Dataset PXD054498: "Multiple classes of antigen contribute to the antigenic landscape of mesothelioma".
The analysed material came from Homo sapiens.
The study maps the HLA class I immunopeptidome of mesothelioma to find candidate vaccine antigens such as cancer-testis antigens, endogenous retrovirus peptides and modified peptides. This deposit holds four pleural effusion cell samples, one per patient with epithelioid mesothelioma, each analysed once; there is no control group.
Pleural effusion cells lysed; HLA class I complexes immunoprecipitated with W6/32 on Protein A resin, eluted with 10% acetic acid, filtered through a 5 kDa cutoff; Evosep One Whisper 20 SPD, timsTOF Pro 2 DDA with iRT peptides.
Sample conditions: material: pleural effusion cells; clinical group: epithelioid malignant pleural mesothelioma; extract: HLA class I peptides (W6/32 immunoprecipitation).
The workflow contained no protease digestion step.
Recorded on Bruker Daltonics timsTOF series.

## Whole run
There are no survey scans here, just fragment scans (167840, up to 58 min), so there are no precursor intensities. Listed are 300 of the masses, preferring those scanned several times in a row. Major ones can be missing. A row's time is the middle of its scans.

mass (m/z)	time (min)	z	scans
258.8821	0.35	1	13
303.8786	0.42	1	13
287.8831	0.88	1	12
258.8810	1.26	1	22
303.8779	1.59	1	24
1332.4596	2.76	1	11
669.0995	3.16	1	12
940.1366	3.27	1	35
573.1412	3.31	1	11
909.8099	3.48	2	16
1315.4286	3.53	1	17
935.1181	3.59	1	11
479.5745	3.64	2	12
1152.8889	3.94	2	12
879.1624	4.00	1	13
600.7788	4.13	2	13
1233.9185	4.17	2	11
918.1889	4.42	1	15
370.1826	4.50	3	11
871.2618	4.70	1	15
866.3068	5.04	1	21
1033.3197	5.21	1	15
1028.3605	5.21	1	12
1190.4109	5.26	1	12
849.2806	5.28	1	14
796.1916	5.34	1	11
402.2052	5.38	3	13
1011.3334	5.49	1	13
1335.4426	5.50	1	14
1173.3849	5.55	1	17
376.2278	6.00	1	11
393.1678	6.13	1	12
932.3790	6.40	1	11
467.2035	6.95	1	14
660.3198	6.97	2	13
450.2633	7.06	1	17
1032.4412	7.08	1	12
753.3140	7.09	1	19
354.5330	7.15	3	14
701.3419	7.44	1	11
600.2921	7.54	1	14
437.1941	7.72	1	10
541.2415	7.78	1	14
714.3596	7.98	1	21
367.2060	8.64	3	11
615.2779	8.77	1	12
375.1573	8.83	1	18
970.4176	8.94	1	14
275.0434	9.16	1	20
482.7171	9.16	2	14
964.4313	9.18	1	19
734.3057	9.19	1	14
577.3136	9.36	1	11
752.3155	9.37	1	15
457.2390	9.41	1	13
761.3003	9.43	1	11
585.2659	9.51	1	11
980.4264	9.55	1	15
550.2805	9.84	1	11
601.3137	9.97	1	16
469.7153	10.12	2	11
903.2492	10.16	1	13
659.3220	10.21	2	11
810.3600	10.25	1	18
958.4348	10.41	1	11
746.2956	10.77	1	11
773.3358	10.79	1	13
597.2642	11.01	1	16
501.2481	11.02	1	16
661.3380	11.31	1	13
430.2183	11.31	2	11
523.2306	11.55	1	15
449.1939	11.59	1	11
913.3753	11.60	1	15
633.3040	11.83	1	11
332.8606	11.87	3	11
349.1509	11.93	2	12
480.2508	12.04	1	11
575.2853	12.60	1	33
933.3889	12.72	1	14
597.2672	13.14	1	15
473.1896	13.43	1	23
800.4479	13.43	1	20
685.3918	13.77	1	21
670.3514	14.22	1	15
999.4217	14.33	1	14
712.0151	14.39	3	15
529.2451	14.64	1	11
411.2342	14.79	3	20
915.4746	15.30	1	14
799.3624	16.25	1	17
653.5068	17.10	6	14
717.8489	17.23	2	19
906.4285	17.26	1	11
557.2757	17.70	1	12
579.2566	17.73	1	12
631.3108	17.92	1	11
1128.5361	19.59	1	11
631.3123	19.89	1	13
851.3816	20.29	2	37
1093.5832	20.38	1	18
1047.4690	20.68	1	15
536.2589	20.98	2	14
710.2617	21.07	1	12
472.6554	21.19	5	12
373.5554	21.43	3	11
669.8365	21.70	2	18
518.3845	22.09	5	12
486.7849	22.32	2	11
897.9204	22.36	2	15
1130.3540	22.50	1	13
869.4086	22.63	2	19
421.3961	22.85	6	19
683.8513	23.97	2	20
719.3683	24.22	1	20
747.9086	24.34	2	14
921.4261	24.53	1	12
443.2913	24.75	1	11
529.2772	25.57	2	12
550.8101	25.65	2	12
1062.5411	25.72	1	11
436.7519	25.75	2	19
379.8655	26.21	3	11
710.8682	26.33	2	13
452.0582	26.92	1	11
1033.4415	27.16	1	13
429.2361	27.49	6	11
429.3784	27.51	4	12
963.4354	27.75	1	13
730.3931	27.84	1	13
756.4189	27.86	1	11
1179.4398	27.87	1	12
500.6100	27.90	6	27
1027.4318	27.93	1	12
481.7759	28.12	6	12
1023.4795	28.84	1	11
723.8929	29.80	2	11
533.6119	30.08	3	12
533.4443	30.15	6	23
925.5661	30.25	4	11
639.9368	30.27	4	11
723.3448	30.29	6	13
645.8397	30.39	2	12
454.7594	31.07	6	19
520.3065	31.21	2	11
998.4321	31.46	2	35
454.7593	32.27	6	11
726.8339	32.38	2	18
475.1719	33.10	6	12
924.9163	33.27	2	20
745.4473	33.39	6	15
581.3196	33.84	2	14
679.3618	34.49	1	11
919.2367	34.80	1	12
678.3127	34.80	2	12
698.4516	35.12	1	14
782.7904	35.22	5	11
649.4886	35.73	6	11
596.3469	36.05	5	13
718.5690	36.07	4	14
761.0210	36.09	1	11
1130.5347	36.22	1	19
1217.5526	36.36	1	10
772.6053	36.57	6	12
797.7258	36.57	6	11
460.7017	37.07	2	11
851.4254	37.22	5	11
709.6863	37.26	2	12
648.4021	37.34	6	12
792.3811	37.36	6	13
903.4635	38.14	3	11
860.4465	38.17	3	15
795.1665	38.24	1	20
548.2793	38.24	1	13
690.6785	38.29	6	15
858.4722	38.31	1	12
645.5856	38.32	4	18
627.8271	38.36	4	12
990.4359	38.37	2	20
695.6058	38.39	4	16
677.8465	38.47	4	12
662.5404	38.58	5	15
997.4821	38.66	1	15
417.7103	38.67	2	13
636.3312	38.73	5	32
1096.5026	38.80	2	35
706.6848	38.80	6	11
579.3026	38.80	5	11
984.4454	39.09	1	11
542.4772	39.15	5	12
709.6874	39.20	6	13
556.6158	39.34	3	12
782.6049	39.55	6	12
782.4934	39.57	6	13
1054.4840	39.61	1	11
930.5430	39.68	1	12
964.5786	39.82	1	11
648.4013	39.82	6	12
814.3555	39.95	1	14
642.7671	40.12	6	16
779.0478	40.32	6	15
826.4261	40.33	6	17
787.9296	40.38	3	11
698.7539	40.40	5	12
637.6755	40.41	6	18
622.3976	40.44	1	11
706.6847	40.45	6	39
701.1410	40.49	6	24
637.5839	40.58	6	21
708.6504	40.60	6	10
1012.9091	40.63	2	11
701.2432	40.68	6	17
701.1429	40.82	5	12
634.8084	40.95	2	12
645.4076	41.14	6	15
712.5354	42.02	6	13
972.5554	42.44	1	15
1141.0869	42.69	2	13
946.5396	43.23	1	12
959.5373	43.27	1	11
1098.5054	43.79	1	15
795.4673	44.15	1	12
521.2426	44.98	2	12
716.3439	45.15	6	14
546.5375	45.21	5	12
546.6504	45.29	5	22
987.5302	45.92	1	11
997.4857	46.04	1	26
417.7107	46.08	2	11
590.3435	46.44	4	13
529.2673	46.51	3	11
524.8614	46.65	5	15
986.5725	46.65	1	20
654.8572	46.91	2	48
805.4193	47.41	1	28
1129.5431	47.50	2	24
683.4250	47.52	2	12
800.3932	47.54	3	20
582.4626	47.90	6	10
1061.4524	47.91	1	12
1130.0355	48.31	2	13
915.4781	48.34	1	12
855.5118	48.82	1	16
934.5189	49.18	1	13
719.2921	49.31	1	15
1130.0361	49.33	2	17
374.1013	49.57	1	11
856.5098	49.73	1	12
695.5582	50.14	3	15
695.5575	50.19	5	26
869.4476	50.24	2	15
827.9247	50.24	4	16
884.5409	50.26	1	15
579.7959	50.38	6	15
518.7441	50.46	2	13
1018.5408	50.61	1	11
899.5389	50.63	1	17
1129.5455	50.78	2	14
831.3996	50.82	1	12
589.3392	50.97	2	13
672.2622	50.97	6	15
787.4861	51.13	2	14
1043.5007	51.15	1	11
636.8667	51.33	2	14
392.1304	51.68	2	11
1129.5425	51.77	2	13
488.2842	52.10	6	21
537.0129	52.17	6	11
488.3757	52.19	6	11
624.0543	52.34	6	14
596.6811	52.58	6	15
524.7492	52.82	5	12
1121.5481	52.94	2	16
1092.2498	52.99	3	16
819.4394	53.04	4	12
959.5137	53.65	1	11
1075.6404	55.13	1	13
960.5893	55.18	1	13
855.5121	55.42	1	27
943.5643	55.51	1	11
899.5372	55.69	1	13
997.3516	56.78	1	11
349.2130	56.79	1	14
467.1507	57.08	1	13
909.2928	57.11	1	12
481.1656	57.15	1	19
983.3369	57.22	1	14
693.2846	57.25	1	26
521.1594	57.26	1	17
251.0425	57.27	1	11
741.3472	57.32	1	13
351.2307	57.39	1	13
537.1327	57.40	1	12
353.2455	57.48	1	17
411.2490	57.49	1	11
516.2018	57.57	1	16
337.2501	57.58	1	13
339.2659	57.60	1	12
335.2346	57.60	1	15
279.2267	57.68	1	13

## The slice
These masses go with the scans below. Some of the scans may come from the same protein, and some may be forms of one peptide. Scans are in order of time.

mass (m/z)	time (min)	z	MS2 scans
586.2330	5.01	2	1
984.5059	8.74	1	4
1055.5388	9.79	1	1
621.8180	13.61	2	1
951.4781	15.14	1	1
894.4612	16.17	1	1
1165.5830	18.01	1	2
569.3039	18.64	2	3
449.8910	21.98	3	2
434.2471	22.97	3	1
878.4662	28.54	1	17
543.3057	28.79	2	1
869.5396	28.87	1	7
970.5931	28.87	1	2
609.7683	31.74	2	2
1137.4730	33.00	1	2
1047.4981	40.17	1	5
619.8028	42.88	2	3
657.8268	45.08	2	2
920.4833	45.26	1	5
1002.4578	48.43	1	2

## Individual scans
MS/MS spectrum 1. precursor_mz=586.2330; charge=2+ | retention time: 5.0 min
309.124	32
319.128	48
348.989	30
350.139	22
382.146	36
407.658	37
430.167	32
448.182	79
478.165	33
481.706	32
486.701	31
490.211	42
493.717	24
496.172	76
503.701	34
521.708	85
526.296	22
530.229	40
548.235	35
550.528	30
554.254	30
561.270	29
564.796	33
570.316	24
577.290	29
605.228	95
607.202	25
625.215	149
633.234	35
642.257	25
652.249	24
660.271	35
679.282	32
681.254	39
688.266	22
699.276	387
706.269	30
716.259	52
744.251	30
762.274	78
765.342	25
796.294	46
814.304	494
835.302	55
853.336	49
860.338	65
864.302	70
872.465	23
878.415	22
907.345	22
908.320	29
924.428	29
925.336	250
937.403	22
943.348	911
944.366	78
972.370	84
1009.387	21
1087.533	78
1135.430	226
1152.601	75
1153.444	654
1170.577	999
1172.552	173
Peak assignments: 319.13 = y2, 448.18 = y3, 642.26 = y5, 699.28 = y6, 350.14 = y6++, 814.30 = y7, 407.66 = y7++, 943.35 = y8, 521.71 = y9++, 853.34 = b8, 430.17 = y3-H2O, 681.25 = y6-H2O, 796.29 = y7-H2O, 925.34 = y8-H2O, 706.27 = b7-H2O, 835.30 = b8-H2O, 972.37 = b9-H2O, 486.70 = b9-H2O++, 944.37 = y8 M+1
Proposed peptides:
- EVEDGGHEHY, 99%

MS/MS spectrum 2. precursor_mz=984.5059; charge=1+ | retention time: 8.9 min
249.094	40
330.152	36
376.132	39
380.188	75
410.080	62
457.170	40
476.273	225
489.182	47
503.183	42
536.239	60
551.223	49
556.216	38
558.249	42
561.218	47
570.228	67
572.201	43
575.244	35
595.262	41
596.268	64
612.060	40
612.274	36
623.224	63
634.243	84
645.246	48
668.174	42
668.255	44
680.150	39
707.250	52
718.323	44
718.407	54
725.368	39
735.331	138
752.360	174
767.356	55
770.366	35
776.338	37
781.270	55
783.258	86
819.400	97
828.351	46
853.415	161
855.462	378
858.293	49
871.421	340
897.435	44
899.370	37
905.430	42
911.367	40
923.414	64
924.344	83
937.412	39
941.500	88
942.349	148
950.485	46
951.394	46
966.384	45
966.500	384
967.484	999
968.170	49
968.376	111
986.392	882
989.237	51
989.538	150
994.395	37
Peak assignments: 476.27 = y4, 718.41 = y6, 855.46 = y7, 380.19 = b3, 596.27 = b5, 752.36 = b6, 853.42 = b7, 735.33 = b6-NH3, 966.50 = precursor-H2O, 967.48 = precursor-NH3
Proposed peptides:
- EHIESRTL, 99%

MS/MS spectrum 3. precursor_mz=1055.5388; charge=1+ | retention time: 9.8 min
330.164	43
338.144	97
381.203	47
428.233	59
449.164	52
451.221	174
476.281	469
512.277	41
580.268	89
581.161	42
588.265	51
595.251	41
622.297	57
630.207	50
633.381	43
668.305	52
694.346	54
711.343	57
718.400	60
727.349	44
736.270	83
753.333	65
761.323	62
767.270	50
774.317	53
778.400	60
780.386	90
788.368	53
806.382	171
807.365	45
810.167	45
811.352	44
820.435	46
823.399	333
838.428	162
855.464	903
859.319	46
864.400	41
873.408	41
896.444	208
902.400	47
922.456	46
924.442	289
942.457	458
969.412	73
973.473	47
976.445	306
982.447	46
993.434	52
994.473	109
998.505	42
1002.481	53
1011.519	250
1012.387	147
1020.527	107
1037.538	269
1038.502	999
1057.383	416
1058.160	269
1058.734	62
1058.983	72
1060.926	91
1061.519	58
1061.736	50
Relative to scan 2, the neutral mass is about 71.03 Da heavier. Recurring here: that scan's y4, y6 and y7. Shifted by that mass: that scan's b3 to 451.22 (b4 here), b6 to 823.40 (b7 here), b7 to 924.44 (b8 here).
Peak assignments: 476.28 = y4, 718.40 = y6, 855.46 = y7, 338.14 = b3, 451.22 = b4, 580.27 = b5, 823.40 = b7, 924.44 = b8, 838.43 = y7-NH3, 806.38 = b7-NH3, 896.44 = a8, 1037.54 = precursor-H2O, 1038.50 = precursor-NH3, 330.16 = int(IES)
Proposed peptides:
- AEHIESRTL, 99%

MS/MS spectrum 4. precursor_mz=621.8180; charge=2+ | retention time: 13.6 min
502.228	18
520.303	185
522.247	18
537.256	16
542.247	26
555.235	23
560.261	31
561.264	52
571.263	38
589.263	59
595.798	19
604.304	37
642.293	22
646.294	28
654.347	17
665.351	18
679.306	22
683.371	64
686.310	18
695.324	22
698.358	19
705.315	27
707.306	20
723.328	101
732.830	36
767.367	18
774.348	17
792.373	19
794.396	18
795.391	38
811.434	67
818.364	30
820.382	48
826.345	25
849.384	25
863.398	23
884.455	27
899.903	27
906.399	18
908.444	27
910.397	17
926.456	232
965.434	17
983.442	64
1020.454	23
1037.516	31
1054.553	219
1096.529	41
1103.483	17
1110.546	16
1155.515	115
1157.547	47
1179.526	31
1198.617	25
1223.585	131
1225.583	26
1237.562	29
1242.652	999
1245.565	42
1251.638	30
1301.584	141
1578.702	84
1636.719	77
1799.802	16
Peak assignments: 520.30 = y4, 683.37 = y5, 811.43 = y6, 926.46 = y7, 1054.55 = y8, 560.26 = b5, 723.33 = b6, 820.38 = b7, 983.44 = b8, 1096.53 = b9, 794.40 = y6-NH3, 908.44 = y7-H2O, 1037.52 = y8-NH3, 542.25 = b5-H2O, 705.32 = b6-H2O, 965.43 = b8-H2O, 695.32 = a6
Proposed peptides:
- STKDQYPYLK, 99%

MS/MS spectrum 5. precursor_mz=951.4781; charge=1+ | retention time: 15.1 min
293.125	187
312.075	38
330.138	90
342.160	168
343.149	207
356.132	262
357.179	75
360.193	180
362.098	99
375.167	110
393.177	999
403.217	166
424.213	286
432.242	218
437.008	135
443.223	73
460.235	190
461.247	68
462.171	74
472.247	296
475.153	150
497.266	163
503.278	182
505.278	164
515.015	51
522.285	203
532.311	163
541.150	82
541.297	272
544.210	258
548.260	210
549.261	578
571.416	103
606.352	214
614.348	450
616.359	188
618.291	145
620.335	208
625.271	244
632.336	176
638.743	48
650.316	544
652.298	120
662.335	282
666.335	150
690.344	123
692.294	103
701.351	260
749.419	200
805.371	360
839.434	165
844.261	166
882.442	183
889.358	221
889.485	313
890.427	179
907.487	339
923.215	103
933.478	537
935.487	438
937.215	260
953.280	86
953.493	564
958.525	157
Peak assignments: 393.18 = y3, 549.26 = y5, 650.32 = y6, 403.22 = b4, 460.24 = b5, 690.34 = b7, 805.37 = b8, 375.17 = y3-H2O, 541.30 = b6-H2O, 432.24 = a5, 933.48 = precursor-H2O
Proposed peptides:
- STITGVMDK, 99%

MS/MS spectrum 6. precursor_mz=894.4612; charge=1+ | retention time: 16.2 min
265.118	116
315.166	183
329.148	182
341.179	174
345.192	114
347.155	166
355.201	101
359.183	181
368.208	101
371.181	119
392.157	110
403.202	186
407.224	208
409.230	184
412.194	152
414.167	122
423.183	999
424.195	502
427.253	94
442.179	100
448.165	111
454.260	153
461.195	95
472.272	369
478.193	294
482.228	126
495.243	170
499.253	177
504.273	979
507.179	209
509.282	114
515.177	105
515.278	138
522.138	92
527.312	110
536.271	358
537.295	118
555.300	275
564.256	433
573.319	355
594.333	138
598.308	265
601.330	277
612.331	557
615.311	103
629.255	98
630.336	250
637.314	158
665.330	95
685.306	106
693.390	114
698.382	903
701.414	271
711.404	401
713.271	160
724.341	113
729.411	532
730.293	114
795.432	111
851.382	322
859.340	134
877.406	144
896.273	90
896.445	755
Peak assignments: 265.12 = y2, 423.18 = y4, 536.27 = y5, 637.31 = y6, 724.34 = y7, 359.18 = b4, 472.27 = b5, 573.32 = b6, 630.34 = b7, 729.41 = b8, 341.18 = b4-H2O, 454.26 = b5-H2O, 555.30 = b6-H2O, 612.33 = b7-H2O, 711.40 = b8-H2O, 701.41 = a8, 877.41 = precursor-NH3
Proposed peptides:
- VASTITGVM[+15.9949], 95%

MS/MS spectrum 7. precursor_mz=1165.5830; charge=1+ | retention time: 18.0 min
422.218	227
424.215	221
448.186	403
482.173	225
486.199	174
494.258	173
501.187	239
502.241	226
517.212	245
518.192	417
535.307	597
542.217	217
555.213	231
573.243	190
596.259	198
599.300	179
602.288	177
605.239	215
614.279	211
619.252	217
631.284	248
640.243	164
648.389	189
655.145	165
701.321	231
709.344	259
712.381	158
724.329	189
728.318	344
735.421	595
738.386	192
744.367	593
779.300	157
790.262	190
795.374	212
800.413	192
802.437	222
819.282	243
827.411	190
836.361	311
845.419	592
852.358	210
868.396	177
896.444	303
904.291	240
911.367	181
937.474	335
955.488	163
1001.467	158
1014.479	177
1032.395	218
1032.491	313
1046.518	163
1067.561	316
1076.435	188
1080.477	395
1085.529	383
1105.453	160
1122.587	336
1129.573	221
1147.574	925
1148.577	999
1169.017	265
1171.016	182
Peak assignments: 422.22 = y4, 535.31 = y5, 648.39 = y6, 735.42 = y7, 937.47 = y9, 518.19 = b5, 631.28 = b6, 744.37 = b7, 845.42 = b8, 827.41 = b8-H2O, 1001.47 = b10-H2O, 1147.57 = precursor-H2O, 1148.58 = precursor-NH3
Proposed peptides:
- EVSDSLLTSSK, 99%

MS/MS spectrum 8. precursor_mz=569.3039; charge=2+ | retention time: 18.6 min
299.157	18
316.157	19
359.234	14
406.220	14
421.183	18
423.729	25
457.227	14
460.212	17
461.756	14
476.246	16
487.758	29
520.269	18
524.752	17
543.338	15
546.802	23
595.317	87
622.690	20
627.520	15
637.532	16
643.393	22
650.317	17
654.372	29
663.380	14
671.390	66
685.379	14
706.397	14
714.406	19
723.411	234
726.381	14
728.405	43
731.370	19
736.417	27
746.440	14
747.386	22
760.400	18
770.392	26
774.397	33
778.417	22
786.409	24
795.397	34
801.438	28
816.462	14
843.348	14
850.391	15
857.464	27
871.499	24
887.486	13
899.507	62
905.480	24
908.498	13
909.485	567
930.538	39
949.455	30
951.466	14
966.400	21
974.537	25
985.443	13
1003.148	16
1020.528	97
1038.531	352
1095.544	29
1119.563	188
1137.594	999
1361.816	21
Peak assignments: 595.32 = y5, 723.41 = y6, 909.49 = y7, 1038.53 = y8, 899.51 = b7, 1020.53 = y8-H2O, 871.50 = a7, 1137.59 = precursor
Proposed peptides:
- VEWKRSIGY, 99%

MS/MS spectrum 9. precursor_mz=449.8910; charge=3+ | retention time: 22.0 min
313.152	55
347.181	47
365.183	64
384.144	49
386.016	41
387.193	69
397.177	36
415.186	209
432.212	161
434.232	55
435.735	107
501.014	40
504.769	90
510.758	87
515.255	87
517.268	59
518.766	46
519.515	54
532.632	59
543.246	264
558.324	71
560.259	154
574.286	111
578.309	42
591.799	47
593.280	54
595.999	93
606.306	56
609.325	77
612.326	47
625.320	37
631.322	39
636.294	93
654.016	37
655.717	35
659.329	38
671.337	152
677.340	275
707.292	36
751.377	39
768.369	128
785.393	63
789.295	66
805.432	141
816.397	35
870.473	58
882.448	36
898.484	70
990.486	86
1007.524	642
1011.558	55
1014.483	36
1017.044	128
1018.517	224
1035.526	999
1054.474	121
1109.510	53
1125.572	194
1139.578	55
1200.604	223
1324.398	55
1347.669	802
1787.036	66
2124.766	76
Peak assignments: 313.15 = y2, 677.34 = y5, 805.43 = y6, 415.19 = b3, 543.25 = b4, 671.34 = b5, 785.39 = b6, 898.48 = b7, 1035.53 = b8, 591.80 = b9++, 397.18 = b3-H2O, 768.37 = b6-NH3, 1018.52 = b8-NH3, 387.19 = a3, 515.26 = a4, 870.47 = a7, 1007.52 = a8, 1347.67 = precursor
Proposed peptides:
- REEQKNLHFF, 99%

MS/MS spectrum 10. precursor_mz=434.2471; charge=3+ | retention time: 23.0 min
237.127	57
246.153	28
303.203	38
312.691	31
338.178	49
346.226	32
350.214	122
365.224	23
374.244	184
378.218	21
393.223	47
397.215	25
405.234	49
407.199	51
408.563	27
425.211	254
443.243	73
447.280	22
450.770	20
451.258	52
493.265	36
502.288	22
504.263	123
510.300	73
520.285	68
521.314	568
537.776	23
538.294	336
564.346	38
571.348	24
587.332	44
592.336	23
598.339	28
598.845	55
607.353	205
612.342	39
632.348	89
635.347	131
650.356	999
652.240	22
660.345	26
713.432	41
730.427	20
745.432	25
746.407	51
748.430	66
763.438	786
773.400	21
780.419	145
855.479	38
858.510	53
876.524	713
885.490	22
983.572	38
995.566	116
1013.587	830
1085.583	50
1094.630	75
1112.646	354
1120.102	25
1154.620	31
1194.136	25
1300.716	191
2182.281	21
Peak assignments: 374.24 = y3, 521.31 = y4, 650.36 = y5, 763.44 = y6, 876.52 = y7, 1013.59 = y8, 1112.65 = y9, 607.35 = y10++, 405.23 = y10+++, 425.21 = b4, 538.29 = b5, 780.42 = b7, 1154.62 = b10, 632.35 = y5-H2O, 745.43 = y6-H2O, 746.41 = y6-NH3, 858.51 = y7-H2O, 995.57 = y8-H2O, 1094.63 = y9-H2O, 598.34 = y10-H2O++, 407.20 = b4-H2O, 520.29 = b5-H2O, 397.22 = a4, 510.30 = a5, 1300.72 = precursor, 338.18 = int(TVH), 350.21 = int(VHL), 451.26 = int(TVHL), 493.27 = int(HLIE)
Proposed peptides:
- STVHLIEFARK, 99%

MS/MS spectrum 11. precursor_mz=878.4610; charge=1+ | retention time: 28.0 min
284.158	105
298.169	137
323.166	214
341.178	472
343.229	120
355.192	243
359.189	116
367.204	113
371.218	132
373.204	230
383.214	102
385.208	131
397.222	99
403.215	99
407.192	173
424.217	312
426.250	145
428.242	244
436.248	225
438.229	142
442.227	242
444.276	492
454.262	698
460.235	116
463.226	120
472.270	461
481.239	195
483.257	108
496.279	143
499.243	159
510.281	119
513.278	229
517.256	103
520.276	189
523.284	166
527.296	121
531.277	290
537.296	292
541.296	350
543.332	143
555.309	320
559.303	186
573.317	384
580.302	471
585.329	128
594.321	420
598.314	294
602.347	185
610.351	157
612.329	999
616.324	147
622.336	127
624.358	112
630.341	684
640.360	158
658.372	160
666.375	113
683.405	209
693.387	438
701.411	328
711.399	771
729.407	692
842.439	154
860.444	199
Compared with scan 6, the neutral mass is about 16.00 Da lighter. Shared peaks include that scan's b4, b5, b6, b7 and b8. Shifted by that mass: that scan's y4 to 407.19, y5 to 520.28.
Peak assignments: 407.19 = y4, 520.28 = y5, 359.19 = b4, 472.27 = b5, 573.32 = b6, 630.34 = b7, 729.41 = b8, 341.18 = b4-H2O, 454.26 = b5-H2O, 555.31 = b6-H2O, 612.33 = b7-H2O, 711.40 = b8-H2O, 444.28 = a5, 602.35 = a7, 701.41 = a8, 860.44 = precursor-H2O, 373.20 = int(ASTI), 403.22 = int(STIT)
Proposed peptides:
- VASTITGVM, 85%
- TKELGTVM, 15%
More than one sequence is compatible with the scan.

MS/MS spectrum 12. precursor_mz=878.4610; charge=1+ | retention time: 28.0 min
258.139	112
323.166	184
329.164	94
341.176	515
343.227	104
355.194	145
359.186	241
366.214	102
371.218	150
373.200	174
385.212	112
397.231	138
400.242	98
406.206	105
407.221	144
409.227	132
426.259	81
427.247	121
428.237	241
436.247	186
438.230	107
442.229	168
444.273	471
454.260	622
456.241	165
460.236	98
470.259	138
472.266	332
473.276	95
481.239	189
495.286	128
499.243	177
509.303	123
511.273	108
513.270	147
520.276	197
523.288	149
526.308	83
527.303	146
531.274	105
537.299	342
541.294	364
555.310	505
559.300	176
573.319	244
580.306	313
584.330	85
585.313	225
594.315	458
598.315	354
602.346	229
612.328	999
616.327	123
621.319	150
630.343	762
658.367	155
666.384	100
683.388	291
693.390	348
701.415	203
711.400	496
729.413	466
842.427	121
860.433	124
Same precursor as scan 11 and at about the same time. Recurring here: that scan's b4, b5, b6, b7, b8 and y5.
Peak assignments: 520.28 = y5, 621.32 = y6, 258.14 = b3, 359.19 = b4, 472.27 = b5, 573.32 = b6, 630.34 = b7, 729.41 = b8, 341.18 = b4-H2O, 454.26 = b5-H2O, 555.31 = b6-H2O, 612.33 = b7-H2O, 711.40 = b8-H2O, 444.27 = a5, 602.35 = a7, 701.42 = a8, 860.43 = precursor-H2O, 373.20 = int(ASTI), 473.28 = b5 M+1
Proposed peptides:
- VASTITGVM, 99%

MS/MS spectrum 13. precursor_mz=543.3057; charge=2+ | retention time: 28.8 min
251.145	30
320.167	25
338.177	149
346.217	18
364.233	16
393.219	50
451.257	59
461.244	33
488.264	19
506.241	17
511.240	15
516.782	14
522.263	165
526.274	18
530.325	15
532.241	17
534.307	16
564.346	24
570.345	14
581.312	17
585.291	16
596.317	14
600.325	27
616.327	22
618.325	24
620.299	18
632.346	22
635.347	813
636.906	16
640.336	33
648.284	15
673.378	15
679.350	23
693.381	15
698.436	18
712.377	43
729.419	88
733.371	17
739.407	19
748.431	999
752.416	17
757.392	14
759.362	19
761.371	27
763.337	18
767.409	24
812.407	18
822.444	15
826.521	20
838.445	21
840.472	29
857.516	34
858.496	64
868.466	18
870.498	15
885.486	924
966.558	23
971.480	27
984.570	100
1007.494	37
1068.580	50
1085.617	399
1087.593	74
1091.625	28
Peak assignments: 393.22 = y3, 522.26 = y4, 635.35 = y5, 748.43 = y6, 885.49 = y7, 984.57 = y8, 338.18 = b3, 451.26 = b4, 564.35 = b5, 693.38 = b6, 840.47 = b7, 618.33 = y5-NH3, 868.47 = y7-NH3, 966.56 = y8-H2O, 320.17 = b3-H2O, 822.44 = b7-H2O, 534.31 = precursor-H2O++, 251.15 = int(HL), 364.23 = int(HLI)
Proposed peptides:
- TVHLIEFAR, 99%

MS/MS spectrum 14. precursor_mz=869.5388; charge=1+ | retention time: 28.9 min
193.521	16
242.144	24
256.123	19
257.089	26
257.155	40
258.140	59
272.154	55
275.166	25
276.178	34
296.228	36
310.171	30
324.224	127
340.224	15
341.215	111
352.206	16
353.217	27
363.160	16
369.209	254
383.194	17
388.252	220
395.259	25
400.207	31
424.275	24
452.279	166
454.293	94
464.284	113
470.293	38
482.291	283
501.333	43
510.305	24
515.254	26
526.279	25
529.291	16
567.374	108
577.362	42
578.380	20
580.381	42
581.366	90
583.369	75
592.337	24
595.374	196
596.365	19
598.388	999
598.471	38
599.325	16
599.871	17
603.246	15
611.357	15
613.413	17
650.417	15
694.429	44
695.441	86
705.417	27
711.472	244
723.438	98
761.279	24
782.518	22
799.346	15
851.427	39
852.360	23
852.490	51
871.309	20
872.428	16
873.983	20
Peak assignments: 275.17 = y2, 388.25 = y3, 501.33 = y4, 598.39 = y5, 711.47 = y6, 782.52 = y7, 272.15 = b3, 369.21 = b4, 482.29 = b5, 595.37 = b6, 723.44 = b7, 257.16 = y2-H2O, 581.37 = y5-NH3, 694.43 = y6-NH3, 464.28 = b5-H2O, 577.36 = b6-H2O, 705.42 = b7-H2O, 341.22 = a4, 454.29 = a5, 567.37 = a6, 695.44 = a7, 852.49 = precursor-NH3, 242.14 = int(IQ), 324.22 = int(LPI), 395.26 = int(ALPI), 452.28 = int(PIIQ)
Proposed peptides:
- SALPIIQK, 99%

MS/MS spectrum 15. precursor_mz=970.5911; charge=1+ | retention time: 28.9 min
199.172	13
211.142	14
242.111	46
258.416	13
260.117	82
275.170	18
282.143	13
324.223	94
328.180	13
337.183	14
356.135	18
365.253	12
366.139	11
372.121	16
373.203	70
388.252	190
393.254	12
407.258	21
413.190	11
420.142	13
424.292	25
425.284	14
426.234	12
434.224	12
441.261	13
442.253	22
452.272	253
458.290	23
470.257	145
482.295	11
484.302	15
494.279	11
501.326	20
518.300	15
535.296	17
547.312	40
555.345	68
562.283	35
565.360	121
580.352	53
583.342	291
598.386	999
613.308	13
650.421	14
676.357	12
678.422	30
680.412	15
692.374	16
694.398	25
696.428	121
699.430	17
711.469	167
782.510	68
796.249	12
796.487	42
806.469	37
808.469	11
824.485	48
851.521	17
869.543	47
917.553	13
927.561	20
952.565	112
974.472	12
Against scan 14, the neutral mass is about 101.05 Da heavier. Shared peaks include that scan's y2, y3, y4, y5, y6 and y7. Moved by the same mass: that scan's b3 to 373.20 (b4 here), b4 to 470.26 (b5 here), b5 to 583.34 (b6 here), b6 to 696.43 (b7 here), b7 to 824.49 (b8 here).
Peak assignments: 275.17 = y2, 388.25 = y3, 501.33 = y4, 598.39 = y5, 711.47 = y6, 782.51 = y7, 869.54 = y8, 260.12 = b3, 373.20 = b4, 470.26 = b5, 583.34 = b6, 696.43 = b7, 824.49 = b8, 484.30 = y4-NH3, 851.52 = y8-H2O, 678.42 = b7-H2O, 806.47 = b8-H2O, 555.35 = a6, 796.49 = a8, 952.57 = precursor-H2O, 211.14 = int(LP), 324.22 = int(LPI)
Proposed peptides:
- TSALPIIQK, 99%

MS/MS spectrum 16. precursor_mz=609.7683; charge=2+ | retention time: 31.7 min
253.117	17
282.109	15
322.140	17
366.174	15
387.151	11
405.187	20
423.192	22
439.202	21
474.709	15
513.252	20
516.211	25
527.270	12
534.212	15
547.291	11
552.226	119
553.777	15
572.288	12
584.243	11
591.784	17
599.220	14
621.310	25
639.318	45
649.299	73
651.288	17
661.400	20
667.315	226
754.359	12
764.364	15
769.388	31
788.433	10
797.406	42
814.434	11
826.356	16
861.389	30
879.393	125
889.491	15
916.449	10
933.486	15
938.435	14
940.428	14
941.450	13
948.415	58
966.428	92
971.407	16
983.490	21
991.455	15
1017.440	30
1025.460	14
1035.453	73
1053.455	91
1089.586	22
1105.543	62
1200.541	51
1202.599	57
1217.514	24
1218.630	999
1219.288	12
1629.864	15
Peak assignments: 253.12 = y2, 552.23 = y5, 366.17 = b3, 423.19 = b4, 667.32 = b6, 764.36 = b7, 879.39 = b8, 966.43 = b9, 1053.46 = b10, 322.14 = y3-H2O, 534.21 = y5-H2O, 405.19 = b4-H2O, 649.30 = b6-H2O, 861.39 = b8-H2O, 948.42 = b9-H2O, 474.71 = b9-H2O++, 1035.45 = b10-H2O, 639.32 = a6, 938.44 = a9, 1025.46 = a10, 387.15 = int(PDSS), 439.20 = int(HGPF)
Proposed peptides:
- EVHGPFPDSSF, 99%

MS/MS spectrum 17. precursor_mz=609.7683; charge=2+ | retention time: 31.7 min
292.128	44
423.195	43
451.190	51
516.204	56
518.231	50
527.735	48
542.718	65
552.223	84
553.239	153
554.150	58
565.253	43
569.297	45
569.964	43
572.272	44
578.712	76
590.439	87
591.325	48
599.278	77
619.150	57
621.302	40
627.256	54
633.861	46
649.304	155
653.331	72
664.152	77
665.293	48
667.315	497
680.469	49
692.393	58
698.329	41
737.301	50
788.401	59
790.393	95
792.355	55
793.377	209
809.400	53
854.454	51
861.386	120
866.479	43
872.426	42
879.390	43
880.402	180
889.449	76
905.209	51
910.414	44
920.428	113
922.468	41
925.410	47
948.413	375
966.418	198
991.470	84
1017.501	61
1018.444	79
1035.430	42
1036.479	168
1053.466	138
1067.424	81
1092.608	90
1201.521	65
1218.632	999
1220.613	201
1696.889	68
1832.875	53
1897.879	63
The same precursor as scan 16 and at about the same time. The peaks in common include that scan's b4, b6, b8, b9, b10 and y5.
Peak assignments: 552.22 = y5, 423.20 = b4, 667.32 = b6, 879.39 = b8, 966.42 = b9, 1053.47 = b10, 649.30 = b6-H2O, 861.39 = b8-H2O, 948.41 = b9-H2O, 1035.43 = b10-H2O, 518.23 = b10-H2O++
Proposed peptides:
- EVHGPFPDSSF, 99%

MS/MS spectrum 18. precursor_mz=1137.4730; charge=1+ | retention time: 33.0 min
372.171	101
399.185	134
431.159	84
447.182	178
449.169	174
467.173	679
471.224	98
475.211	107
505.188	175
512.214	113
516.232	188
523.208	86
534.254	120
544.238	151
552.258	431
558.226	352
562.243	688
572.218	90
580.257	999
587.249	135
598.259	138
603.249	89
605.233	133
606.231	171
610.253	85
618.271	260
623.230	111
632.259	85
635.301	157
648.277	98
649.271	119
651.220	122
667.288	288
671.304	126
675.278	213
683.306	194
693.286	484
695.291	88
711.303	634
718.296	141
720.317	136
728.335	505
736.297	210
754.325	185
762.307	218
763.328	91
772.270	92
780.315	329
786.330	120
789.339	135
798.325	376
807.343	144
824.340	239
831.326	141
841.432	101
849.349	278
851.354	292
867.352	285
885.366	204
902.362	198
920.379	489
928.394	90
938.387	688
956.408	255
Peak assignments: 558.23 = y5, 671.30 = y6, 786.33 = y7, 467.17 = b4, 580.26 = b5, 711.30 = b6, 798.33 = b7, 885.37 = b8, 956.41 = b9, 562.24 = b5-H2O, 693.29 = b6-H2O, 780.32 = b7-H2O, 867.35 = b8-H2O, 938.39 = b9-H2O, 552.26 = a5, 683.31 = a6, 928.39 = a9, 447.18 = int(DLMS)
Proposed peptides:
- STYDLMSSAY, 99%
Further peaks fit a co-eluting peptide: EEIVQEIDY, 1+, precursor 1137.53. Ions: 372.17 = b3, 667.29 = y5, 728.34 = b6, 841.43 = b7

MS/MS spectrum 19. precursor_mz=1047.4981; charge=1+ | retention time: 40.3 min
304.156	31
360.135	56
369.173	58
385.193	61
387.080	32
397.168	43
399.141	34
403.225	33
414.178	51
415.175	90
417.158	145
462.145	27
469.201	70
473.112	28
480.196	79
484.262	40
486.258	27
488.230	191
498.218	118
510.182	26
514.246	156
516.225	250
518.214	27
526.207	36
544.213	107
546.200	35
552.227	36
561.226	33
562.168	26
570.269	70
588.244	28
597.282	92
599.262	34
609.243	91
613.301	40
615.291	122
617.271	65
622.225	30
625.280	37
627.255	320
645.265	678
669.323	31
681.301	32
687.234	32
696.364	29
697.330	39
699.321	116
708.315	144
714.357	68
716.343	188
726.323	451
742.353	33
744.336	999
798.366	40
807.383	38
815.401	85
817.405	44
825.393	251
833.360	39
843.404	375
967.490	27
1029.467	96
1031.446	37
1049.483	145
Peak assignments: 304.16 = y2, 403.23 = y3, 817.41 = y7, 360.14 = b3, 417.16 = b4, 516.23 = b5, 645.27 = b6, 744.34 = b7, 843.40 = b8, 399.14 = b4-H2O, 498.22 = b5-H2O, 627.26 = b6-H2O, 726.32 = b7-H2O, 825.39 = b8-H2O, 488.23 = a5, 617.27 = a6, 716.34 = a7, 815.40 = a8, 1029.47 = precursor-H2O, 415.18 = int(EEGV)
Proposed peptides:
- TEEGVEVVW, 99%

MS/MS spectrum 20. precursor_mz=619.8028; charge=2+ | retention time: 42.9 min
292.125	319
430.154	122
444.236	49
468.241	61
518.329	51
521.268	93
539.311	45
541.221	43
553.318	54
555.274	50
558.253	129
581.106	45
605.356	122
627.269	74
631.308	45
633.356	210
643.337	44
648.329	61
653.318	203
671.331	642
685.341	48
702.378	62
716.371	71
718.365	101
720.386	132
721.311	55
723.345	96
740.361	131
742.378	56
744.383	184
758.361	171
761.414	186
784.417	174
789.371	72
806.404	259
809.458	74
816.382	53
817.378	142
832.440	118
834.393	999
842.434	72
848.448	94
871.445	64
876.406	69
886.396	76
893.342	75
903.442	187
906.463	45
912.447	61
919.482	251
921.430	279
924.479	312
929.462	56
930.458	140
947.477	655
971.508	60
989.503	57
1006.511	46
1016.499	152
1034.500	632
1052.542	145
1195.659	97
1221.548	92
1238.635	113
Peak assignments: 292.13 = y2, 809.46 = y6, 924.48 = y7, 1052.54 = y8, 430.15 = b4, 558.25 = b5, 671.33 = b6, 834.39 = b7, 947.48 = b8, 1034.50 = b9, 906.46 = y7-H2O, 541.22 = b5-NH3, 653.32 = b6-H2O, 816.38 = b7-H2O, 817.38 = b7-NH3, 929.46 = b8-H2O, 930.46 = b8-NH3, 1016.50 = b9-H2O, 643.34 = a6, 806.40 = a7, 919.48 = a8, 1006.51 = a9, 518.33 = int(KLYL)
Proposed peptides:
- DAQDKLYLSW, 99%

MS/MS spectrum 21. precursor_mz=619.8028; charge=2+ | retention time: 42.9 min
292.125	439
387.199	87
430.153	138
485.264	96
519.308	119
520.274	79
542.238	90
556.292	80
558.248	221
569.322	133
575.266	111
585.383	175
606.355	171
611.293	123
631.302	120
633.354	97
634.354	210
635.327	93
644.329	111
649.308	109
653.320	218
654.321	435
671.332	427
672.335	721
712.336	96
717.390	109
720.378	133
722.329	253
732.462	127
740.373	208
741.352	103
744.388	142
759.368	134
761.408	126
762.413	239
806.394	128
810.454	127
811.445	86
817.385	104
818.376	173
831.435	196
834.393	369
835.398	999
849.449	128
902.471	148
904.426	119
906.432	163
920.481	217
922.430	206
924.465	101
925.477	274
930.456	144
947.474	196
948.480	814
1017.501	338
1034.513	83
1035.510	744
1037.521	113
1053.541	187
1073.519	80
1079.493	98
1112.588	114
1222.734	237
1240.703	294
The same precursor as scan 20 and at about the same time. Shared peaks include that scan's b4, b5, b6, b7, b8, b9, y2 and y7.
Peak assignments: 292.13 = y2, 924.47 = y7, 430.15 = b4, 558.25 = b5, 671.33 = b6, 834.39 = b7, 947.47 = b8, 1034.51 = b9, 387.20 = y3-H2O, 1035.51 = y8-NH3, 653.32 = b6-H2O, 930.46 = b8-NH3, 806.39 = a7, 611.29 = precursor-NH3++, 485.26 = int(QDKL), 520.27 = int(DKLY)
Proposed peptides:
- DAQDKLYLSW, 99%

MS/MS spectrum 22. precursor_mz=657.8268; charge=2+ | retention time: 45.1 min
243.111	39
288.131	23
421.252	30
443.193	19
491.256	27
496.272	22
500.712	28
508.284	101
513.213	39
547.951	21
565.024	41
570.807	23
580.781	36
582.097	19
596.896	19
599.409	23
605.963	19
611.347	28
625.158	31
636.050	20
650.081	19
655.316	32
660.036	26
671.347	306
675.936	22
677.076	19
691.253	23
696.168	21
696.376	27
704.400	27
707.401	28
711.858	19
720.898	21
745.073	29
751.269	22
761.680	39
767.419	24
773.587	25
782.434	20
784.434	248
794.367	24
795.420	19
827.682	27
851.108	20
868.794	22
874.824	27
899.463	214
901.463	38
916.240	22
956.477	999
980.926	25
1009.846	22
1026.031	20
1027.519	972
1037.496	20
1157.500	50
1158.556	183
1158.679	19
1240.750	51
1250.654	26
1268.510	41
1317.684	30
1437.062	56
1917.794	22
Peak assignments: 421.25 = y3, 508.28 = y4, 671.35 = y5, 784.43 = y6, 899.46 = y7, 956.48 = y8, 1027.52 = y9, 1158.56 = y10, 288.13 = b3, 491.26 = y4-NH3, 513.21 = b6-H2O
Proposed peptides:
- GVMAGDIYSVFR, 99%

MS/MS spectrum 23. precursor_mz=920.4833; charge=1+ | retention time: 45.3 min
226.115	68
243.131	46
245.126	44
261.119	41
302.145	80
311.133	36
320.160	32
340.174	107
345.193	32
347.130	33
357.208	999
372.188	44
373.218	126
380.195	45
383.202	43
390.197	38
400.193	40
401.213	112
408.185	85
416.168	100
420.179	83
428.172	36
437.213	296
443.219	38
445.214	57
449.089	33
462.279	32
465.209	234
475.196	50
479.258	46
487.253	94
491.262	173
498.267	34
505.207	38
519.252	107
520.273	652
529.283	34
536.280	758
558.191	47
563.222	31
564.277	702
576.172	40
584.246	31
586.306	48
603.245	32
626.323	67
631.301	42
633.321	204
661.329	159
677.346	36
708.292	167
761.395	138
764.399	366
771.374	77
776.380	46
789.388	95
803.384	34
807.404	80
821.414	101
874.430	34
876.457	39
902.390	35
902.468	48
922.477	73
Peak assignments: 357.21 = y3, 520.27 = y4, 764.40 = y6, 821.41 = y7, 401.21 = b4, 564.28 = b5, 661.33 = b6, 789.39 = b7, 383.20 = b4-H2O, 771.37 = b7-H2O, 373.22 = a4, 536.28 = a5, 761.40 = a7, 902.47 = precursor-H2O, 226.12 = int(PQ), 245.13 = int(PF), 261.12 = int(YP), 302.15 = int(GPF), 311.13 = int(FY), 408.19 = int(PFY), 465.21 = int(GPFY)
Proposed peptides:
- VGPFYPQL, 99%

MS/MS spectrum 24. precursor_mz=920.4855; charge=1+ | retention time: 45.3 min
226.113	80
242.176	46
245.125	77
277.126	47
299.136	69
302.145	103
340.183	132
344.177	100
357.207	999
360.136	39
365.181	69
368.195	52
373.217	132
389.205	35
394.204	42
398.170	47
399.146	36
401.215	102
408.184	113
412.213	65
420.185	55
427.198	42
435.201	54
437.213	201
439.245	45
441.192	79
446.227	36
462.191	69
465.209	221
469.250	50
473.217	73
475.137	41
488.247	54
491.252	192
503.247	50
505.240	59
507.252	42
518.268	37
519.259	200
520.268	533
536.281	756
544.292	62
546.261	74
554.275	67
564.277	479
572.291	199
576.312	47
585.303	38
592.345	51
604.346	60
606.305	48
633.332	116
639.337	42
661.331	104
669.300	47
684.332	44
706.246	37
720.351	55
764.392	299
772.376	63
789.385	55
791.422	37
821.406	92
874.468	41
Same precursor as scan 23 and at about the same time. The peaks in common include scan 23's b4, b5, b6, b7, y3, y4, y6 and y7.
Peak assignments: 357.21 = y3, 520.27 = y4, 764.39 = y6, 821.41 = y7, 401.22 = b4, 564.28 = b5, 661.33 = b6, 789.39 = b7, 503.25 = y4-NH3, 546.26 = b5-H2O, 373.22 = a4, 536.28 = a5, 633.33 = a6, 302.15 = int(GPF), 408.18 = int(PFY), 465.21 = int(GPFY), 505.24 = int(PFYP)
Proposed peptides:
- VGPFYPQL, 99%

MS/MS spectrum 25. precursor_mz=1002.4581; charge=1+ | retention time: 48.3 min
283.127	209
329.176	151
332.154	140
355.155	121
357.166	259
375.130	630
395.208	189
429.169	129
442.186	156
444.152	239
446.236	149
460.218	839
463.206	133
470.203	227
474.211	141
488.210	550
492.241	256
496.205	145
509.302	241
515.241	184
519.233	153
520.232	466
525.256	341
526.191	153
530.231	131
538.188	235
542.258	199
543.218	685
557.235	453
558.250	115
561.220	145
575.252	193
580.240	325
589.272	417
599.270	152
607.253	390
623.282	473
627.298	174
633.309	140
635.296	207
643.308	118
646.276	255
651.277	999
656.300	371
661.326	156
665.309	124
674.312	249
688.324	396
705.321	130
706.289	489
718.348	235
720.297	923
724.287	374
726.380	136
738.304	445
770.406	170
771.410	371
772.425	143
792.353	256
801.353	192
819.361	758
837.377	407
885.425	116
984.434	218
Peak assignments: 515.24 = y4, 375.13 = b4, 488.21 = b5, 651.28 = b6, 738.30 = b7, 837.38 = b8, 470.20 = b5-H2O, 720.30 = b7-H2O, 819.36 = b8-H2O, 460.22 = a5, 623.28 = a6, 984.43 = precursor-H2O
Proposed peptides:
- MAGDIYSVF, 99%

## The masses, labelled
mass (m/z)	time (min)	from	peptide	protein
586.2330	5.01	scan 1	EVEDGGHEHY	BNC1
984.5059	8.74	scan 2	EHIESRTL	PLIN2
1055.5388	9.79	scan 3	AEHIESRTL	PLIN2
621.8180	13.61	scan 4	STKDQYPYLK	PLIN2
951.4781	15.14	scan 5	STITGVMDK	PLIN2
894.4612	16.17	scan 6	VASTITGVM[+15.9949]	PLIN2
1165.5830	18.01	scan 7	EVSDSLLTSSK	PLIN2
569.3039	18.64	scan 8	VEWKRSIGY	PLIN2
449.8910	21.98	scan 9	REEQKNLHFF	NRBP1
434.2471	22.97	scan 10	STVHLIEFARK	PLIN2
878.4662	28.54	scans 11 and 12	VASTITGVM	PLIN2
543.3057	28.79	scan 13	TVHLIEFAR	PLIN2
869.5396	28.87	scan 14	SALPIIQK	PLIN2
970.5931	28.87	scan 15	TSALPIIQK	PLIN2
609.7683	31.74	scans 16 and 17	EVHGPFPDSSF	BNC1
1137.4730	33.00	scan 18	STYDLMSSAY	PLIN2
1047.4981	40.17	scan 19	TEEGVEVVW	NRBP1 (or a close relative)
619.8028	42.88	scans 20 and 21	DAQDKLYLSW	PLIN2
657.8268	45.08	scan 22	GVMAGDIYSVFR	PLIN2
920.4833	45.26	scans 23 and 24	VGPFYPQL	PLIN2
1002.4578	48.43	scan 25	MAGDIYSVF	PLIN2

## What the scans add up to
- Scans 1, 16 and 17: 2 peptides of Zinc finger protein basonuclin-1 (BNC1, Q01954). These scans cover residues 279-289 and 648-657 of its 994 residues.
- Scans 2, 3, 4, 5, 6, 7, 8, 10, 11, 12, 13, 14, 15, 18, 20, 21, 22, 23, 24 and 25: 16 peptides of Perilipin-2 (PLIN2, Q99541). These scans cover residues 24-33, 35-44, 63-71, 130-140, 255-265, 276-294, 303-311, 347-358, 365-375 and 402-409 of its 437 residues.
- Scans 9 and 19: 2 peptides of Nuclear receptor-binding protein (NRBP1, Q9UHY1). These scans cover residues 88-96 and 234-243 of its 535 residues. 1 of the peptides could also come from a close relative.